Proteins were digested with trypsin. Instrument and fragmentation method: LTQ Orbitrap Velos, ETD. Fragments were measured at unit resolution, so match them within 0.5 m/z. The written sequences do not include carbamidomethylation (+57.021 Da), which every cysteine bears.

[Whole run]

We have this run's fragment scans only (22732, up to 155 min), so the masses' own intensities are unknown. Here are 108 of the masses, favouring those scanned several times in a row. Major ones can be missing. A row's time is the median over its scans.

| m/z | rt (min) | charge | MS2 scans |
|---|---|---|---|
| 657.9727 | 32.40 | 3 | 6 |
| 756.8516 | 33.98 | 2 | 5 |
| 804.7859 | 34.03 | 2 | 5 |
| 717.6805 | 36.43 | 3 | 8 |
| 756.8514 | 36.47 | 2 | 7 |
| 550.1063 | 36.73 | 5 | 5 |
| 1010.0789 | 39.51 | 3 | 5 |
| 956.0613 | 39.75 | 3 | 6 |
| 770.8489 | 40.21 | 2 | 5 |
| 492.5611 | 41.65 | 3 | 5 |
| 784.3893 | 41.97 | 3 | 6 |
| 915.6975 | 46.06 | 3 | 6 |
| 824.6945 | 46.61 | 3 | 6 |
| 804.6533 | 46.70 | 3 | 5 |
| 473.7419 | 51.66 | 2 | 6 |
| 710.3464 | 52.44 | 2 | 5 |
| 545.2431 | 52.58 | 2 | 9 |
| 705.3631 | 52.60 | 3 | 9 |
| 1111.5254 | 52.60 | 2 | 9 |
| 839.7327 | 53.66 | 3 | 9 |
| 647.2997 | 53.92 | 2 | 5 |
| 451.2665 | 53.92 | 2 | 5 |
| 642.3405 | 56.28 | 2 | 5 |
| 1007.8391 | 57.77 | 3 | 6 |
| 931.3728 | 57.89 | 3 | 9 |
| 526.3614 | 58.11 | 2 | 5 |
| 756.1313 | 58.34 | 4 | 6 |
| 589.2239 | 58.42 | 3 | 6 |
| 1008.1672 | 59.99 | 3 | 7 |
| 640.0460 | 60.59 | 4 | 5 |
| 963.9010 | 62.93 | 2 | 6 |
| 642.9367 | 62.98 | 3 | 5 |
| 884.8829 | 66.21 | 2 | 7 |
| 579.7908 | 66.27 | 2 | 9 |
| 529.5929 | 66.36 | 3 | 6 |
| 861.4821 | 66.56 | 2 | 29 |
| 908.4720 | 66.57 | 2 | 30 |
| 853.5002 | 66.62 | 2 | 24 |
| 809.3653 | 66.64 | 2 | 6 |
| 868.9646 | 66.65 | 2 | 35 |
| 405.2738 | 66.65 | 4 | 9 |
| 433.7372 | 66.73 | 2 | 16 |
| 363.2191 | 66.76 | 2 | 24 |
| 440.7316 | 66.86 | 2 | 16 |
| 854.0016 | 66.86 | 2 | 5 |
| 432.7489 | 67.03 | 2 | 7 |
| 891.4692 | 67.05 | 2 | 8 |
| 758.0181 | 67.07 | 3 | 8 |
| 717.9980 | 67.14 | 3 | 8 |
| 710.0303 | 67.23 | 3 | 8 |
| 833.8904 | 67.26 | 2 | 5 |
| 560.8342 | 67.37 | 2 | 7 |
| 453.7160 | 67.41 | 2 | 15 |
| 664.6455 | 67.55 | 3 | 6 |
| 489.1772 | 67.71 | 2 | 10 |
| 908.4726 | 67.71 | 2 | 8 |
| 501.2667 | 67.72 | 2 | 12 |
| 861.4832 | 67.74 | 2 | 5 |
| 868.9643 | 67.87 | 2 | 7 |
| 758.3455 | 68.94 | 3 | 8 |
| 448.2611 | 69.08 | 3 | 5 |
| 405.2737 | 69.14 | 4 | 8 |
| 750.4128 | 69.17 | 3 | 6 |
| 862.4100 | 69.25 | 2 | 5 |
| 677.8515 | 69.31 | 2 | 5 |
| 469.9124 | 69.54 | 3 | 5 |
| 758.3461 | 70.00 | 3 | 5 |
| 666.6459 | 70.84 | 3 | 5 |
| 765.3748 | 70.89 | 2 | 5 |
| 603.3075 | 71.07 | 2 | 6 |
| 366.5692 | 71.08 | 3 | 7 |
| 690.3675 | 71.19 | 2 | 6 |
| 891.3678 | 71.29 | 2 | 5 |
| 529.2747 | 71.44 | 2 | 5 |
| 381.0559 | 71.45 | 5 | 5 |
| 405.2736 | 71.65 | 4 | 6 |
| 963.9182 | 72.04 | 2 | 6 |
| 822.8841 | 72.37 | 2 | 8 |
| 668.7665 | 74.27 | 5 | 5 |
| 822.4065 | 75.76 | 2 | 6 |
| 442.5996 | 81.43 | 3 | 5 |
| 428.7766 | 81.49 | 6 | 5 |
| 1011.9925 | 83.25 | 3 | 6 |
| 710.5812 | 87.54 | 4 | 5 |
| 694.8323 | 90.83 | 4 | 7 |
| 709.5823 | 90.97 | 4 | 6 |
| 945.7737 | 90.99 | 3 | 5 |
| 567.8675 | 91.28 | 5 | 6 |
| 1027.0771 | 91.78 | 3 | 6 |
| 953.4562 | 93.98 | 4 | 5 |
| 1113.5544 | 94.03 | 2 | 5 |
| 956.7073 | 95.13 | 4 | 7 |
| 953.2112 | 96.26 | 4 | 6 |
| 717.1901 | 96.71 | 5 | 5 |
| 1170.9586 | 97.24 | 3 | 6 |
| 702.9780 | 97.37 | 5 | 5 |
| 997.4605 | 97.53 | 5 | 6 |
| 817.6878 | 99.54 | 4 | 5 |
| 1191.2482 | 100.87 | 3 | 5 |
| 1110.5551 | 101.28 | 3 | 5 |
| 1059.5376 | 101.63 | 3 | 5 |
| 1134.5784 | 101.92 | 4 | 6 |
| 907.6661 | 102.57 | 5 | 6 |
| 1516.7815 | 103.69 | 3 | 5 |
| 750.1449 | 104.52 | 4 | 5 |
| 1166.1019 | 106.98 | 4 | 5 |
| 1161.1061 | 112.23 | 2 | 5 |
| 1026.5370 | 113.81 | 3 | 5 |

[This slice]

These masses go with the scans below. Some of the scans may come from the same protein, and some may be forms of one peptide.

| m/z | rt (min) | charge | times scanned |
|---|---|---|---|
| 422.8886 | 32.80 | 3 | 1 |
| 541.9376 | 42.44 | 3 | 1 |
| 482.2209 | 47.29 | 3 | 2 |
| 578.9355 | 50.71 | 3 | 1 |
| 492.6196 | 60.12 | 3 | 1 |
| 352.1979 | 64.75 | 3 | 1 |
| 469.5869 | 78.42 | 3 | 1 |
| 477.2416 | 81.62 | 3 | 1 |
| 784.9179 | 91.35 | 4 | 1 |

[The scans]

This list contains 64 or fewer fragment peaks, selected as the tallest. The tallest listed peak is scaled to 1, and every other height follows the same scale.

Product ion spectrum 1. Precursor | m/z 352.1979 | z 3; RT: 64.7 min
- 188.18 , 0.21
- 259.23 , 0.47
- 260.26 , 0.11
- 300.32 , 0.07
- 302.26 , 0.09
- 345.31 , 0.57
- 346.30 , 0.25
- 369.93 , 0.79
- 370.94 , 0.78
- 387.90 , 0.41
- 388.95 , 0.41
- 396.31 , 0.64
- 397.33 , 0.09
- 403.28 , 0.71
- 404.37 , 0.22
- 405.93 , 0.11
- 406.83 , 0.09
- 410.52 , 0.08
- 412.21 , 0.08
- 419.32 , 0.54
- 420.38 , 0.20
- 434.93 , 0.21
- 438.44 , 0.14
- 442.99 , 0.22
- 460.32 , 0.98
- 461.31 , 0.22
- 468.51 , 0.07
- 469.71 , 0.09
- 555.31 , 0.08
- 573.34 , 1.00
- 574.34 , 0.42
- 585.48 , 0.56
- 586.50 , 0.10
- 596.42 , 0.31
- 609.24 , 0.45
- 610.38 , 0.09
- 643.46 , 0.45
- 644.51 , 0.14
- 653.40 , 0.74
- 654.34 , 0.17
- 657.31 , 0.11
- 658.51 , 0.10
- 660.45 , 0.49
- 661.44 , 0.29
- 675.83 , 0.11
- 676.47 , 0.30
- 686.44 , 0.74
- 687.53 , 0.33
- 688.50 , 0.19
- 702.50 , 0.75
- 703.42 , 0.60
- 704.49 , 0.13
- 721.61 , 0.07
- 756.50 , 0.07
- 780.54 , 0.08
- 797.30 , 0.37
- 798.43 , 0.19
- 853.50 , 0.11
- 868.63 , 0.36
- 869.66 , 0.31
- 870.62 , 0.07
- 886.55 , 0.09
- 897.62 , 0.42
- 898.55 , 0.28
Candidate: AVAHSLGFPR [99%]
Interpreted peaks: [(188.18, "c2"), (259.23, "c3"), (396.31, "c4"), (403.28, "z3"), (434.93, "z8(2+)"), (460.32, "z4"), (573.34, "z5"), (596.42, "c6"), (653.40, "c7"), (660.45, "z6"), (868.63, "z8"), (897.62, "c9")]

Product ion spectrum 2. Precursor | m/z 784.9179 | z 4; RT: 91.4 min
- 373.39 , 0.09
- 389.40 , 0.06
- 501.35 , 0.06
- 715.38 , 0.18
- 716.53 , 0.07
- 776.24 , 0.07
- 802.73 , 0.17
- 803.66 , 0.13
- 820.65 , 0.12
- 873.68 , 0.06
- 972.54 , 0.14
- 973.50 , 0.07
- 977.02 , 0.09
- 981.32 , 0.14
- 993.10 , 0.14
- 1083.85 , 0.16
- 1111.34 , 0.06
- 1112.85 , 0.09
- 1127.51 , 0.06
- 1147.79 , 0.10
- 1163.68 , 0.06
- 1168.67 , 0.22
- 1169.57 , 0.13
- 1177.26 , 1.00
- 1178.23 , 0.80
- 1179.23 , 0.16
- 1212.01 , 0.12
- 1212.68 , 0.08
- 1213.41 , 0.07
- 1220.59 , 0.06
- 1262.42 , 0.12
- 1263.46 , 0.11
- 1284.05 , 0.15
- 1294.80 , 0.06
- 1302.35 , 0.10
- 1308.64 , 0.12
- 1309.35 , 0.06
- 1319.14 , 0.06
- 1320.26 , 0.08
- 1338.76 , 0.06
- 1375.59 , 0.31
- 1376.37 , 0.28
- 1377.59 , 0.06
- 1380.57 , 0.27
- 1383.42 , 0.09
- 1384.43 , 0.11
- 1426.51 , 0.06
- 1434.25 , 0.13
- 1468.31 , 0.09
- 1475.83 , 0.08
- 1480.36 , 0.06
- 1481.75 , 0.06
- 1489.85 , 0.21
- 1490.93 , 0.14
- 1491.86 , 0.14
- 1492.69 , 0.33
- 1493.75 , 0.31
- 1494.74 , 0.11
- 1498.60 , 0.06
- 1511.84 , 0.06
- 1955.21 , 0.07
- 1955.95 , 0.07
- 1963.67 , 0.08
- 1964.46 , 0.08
Candidate: SGQVKPTAGEHAIDAALHAGVLQPAEAQTLR [90%]
Interpreted peaks: [(373.39, "z3"), (501.35, "z4"), (715.38, "c7"), (972.54, "c10"), (1083.85, "z21(2+)"), (1212.01, "z24(2+)"), (1284.05, "c26(2+)"), (1375.59, "z27(2+)"), (1383.42, "c28(2+) or y27(2+)")]

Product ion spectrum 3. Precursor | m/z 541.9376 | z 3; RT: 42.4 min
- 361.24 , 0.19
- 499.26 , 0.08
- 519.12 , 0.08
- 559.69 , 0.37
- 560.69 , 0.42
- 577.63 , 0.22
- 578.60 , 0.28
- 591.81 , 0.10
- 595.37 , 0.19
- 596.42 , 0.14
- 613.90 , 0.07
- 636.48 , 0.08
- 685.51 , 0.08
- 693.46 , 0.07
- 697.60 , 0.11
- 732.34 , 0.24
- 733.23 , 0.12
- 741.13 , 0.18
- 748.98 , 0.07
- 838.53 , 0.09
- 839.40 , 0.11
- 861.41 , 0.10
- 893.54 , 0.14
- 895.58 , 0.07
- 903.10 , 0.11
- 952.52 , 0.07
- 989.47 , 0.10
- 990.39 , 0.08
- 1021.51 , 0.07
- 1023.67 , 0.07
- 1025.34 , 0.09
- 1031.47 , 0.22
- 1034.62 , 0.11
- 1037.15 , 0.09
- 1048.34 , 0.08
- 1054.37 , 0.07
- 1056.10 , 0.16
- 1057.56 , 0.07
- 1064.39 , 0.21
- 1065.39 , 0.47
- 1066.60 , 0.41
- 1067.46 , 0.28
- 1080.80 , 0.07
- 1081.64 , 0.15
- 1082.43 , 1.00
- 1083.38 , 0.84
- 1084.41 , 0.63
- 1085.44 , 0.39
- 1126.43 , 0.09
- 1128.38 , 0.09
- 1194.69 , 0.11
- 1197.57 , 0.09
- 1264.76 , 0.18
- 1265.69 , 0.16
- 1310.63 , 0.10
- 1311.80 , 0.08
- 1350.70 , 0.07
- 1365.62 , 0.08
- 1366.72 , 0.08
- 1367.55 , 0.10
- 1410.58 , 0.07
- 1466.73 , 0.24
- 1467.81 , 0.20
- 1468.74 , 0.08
Candidate: QNTAYHEAGHAIVGR [90%]
Interpreted peaks: [(361.24, "c3"), (499.26, "z5"), (595.37, "c5"), (636.48, "z6"), (693.46, "z7"), (732.34, "c6"), (861.41, "c7"), (893.54, "z9"), (989.47, "c9"), (1126.43, "c10"), (1197.57, "c11"), (1264.76, "z12"), (1310.63, "c12"), (1365.62, "z13"), (1466.73, "c14")]

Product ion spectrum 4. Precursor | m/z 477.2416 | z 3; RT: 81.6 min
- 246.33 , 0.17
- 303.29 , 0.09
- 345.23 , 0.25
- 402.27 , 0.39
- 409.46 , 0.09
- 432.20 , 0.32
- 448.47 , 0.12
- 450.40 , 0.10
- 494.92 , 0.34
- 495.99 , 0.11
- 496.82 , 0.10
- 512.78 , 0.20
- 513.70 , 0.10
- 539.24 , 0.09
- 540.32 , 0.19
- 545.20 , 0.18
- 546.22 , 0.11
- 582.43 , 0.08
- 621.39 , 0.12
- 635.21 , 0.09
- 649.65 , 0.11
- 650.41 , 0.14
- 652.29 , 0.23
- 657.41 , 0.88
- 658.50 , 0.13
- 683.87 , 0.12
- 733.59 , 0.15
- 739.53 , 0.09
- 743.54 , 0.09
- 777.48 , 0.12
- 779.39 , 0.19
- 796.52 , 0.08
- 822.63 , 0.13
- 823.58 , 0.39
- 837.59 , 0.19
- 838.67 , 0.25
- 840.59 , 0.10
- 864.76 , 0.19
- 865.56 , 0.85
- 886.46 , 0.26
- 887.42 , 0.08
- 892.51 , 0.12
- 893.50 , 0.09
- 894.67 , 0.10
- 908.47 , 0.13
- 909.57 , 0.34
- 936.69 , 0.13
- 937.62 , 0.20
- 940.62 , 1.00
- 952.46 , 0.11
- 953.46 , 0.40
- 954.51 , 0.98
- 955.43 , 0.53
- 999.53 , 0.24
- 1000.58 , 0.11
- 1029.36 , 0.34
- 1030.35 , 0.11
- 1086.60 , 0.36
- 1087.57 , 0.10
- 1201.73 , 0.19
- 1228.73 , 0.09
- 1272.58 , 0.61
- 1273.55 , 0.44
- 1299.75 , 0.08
Candidate: DGLVHISM(+15.99)LSDAR [99%]
Interpreted peaks: [(303.29, "c3"), (345.23, "z3"), (402.27, "c4"), (432.20, "z4"), (539.24, "c5"), (545.20, "z5"), (621.39, "z11(2+)"), (652.29, "c6"), (739.53, "c7"), (779.39, "z7"), (886.46, "c8"), (892.51, "z8"), (999.53, "c9"), (1029.36, "z9"), (1086.60, "c10"), (1201.73, "c11"), (1272.58, "c12")]

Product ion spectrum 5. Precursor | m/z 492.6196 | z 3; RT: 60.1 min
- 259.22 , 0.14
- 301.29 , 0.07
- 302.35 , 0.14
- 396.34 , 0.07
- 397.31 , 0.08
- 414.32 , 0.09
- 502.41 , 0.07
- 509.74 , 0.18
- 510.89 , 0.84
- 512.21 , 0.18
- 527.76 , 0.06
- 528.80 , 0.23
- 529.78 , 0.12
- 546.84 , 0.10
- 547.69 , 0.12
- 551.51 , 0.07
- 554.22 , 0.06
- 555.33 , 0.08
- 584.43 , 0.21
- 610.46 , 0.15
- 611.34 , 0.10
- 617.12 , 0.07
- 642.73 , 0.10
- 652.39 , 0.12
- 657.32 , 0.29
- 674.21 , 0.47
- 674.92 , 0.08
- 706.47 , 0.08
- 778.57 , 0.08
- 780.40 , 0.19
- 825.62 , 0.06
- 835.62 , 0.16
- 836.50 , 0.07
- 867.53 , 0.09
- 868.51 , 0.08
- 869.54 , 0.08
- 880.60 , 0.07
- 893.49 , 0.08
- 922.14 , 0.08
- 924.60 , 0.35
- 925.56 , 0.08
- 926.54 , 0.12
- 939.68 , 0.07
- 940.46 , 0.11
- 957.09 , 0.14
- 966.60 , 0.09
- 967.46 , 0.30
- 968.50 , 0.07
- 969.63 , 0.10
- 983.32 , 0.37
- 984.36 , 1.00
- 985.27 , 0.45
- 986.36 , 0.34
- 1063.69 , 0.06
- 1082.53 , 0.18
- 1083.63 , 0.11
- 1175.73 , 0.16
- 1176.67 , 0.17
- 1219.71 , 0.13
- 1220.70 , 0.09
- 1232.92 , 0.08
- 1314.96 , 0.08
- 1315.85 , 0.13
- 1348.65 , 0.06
Candidate: RQNPALQTHLGLK [99%]
Interpreted peaks: [(301.29, "z3"), (302.35, "c2"), (414.32, "z4"), (551.51, "z5"), (584.43, "c5"), (652.39, "z6 or z12(2+)"), (674.21, "c12(2+)"), (780.40, "z7"), (825.62, "c7"), (893.49, "z8"), (926.54, "c8"), (1063.69, "c9"), (1175.73, "z11"), (1176.67, "c10")]

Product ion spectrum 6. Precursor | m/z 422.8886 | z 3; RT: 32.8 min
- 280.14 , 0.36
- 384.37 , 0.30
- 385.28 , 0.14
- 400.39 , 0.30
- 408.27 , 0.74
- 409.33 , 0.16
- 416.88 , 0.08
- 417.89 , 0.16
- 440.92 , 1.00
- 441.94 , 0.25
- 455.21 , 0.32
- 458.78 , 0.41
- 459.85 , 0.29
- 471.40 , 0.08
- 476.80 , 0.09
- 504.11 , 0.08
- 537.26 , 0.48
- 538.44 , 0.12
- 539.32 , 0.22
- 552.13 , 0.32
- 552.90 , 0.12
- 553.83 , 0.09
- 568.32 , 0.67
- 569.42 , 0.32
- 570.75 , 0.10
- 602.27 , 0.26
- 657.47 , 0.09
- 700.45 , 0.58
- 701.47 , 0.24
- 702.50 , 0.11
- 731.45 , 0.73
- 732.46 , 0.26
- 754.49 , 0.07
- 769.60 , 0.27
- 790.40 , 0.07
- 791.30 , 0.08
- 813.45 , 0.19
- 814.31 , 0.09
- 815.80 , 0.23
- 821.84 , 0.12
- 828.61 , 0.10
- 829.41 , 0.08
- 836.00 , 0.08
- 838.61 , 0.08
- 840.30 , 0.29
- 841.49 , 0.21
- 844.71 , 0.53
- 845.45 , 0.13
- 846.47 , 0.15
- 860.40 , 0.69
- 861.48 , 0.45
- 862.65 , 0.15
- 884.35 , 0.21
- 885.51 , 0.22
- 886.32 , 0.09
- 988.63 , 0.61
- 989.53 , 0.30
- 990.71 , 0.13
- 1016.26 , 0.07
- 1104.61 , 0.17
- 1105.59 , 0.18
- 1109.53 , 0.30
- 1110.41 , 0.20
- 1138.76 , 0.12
Candidate: M(+15.99)DKEYLAKPR [99%]
Interpreted peaks: [(280.14, "c2"), (384.37, "z3"), (408.27, "c3"), (455.21, "z4"), (537.26, "c4"), (552.13, "z9(2+)"), (568.32, "z5"), (700.45, "c5"), (731.45, "z6"), (813.45, "c6"), (860.40, "z7"), (884.35, "c7"), (988.63, "z8"), (1109.53, "c9")]

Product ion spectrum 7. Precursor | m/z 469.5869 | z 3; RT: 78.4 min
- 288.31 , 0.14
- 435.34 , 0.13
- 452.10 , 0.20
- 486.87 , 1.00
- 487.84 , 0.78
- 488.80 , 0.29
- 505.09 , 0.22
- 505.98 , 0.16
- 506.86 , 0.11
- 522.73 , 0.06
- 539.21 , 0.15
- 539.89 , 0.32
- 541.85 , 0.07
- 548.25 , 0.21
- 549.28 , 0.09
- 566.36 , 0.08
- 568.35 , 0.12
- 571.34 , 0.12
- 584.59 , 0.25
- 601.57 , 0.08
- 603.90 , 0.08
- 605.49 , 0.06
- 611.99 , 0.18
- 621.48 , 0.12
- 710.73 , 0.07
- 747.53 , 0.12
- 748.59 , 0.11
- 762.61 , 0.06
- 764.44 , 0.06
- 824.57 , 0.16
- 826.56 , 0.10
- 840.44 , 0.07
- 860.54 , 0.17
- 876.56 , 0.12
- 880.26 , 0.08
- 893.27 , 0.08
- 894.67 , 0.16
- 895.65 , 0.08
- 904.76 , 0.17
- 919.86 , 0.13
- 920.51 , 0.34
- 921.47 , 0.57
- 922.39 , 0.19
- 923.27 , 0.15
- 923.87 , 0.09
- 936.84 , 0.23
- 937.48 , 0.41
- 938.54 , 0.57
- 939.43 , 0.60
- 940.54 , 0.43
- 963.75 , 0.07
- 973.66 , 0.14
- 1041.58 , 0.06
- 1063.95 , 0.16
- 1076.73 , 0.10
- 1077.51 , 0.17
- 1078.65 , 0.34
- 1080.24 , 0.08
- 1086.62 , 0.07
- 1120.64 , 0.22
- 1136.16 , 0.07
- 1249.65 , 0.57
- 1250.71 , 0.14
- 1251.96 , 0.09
Candidate: ALERPYLLM(+15.99)ER [99%]
Interpreted peaks: [(539.21, "z8(2+)"), (548.25, "z4"), (747.53, "c6"), (860.54, "c7"), (921.47, "z7"), (973.66, "c8"), (1077.51, "z8"), (1120.64, "c9"), (1249.65, "c10")]

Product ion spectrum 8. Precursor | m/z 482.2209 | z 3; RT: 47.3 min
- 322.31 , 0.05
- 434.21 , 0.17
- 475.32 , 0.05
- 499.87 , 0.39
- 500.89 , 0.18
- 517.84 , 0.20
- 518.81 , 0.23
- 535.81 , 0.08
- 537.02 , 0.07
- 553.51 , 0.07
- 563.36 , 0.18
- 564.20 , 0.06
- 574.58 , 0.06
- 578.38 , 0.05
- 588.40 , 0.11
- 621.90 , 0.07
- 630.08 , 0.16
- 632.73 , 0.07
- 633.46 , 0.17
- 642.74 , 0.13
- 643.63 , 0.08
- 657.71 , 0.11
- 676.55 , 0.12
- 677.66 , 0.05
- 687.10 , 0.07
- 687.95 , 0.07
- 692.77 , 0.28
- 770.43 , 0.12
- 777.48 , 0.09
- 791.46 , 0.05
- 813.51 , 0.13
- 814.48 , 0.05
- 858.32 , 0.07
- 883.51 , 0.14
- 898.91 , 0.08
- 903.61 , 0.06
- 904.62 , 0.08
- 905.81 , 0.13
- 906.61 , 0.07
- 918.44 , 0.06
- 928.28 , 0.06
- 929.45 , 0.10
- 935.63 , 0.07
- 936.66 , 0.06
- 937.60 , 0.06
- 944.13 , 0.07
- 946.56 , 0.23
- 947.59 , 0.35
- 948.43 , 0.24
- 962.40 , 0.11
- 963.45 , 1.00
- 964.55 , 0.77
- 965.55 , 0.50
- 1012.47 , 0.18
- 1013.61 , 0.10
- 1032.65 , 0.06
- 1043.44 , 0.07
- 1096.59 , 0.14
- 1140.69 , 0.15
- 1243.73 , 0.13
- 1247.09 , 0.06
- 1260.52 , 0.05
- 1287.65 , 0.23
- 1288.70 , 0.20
Candidate: DASINDHIEQM(+15.99)R [99%]
Interpreted peaks: [(434.21, "z3"), (563.36, "z4"), (633.46, "c6"), (657.71, "z11(2+)"), (676.55, "z5"), (770.43, "c7"), (813.51, "z6"), (883.51, "c8"), (1012.47, "c9"), (1140.69, "c10"), (1287.65, "c11")]

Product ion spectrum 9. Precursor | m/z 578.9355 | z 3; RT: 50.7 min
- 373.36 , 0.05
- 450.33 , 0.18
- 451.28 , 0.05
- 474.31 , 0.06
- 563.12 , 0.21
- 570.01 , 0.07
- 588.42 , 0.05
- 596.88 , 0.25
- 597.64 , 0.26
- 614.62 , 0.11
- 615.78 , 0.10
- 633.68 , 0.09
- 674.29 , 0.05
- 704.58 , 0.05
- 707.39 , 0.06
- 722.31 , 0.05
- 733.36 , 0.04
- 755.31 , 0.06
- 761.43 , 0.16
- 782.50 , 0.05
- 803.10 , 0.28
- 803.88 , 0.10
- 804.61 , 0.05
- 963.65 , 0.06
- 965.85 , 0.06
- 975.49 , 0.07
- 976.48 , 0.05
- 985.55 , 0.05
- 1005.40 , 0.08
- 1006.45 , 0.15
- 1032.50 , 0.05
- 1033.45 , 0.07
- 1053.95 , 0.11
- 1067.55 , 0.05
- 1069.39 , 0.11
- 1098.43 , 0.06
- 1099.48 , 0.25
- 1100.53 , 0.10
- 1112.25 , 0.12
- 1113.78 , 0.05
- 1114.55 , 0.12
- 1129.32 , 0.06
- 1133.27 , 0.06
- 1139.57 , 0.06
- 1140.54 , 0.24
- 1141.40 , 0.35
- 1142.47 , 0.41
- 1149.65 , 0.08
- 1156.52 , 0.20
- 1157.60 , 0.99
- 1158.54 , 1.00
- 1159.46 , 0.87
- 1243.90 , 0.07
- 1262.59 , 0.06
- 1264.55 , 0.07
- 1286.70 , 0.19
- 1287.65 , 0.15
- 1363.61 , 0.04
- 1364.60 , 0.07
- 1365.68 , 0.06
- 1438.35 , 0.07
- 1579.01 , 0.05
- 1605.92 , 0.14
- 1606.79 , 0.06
Candidate: GGLQTETSPSSSHDGFK [90%]
Interpreted peaks: [(373.36, "c4"), (450.33, "z4"), (474.31, "c5"), (674.29, "z6"), (704.58, "c7"), (761.43, "z7"), (803.10, "z15(2+)"), (975.49, "c10"), (1032.50, "z10"), (1262.59, "z12"), (1286.70, "c13"), (1363.61, "z13"), (1605.92, "c16")]

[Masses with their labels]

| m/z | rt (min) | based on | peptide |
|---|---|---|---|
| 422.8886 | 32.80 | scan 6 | M(+15.99)DKEYLAKPR |
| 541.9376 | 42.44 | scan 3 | QNTAYHEAGHAIVGR |
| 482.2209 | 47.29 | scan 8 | DASINDHIEQM(+15.99)R |
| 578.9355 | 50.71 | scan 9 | GGLQTETSPSSSHDGFK |
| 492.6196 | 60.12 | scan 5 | RQNPALQTHLGLK |
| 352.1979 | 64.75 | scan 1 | AVAHSLGFPR |
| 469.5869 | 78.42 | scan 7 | ALERPYLLM(+15.99)ER |
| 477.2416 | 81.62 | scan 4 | DGLVHISM(+15.99)LSDAR |
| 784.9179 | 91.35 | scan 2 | SGQVKPTAGEHAIDAALHAGVLQPAEAQTLR |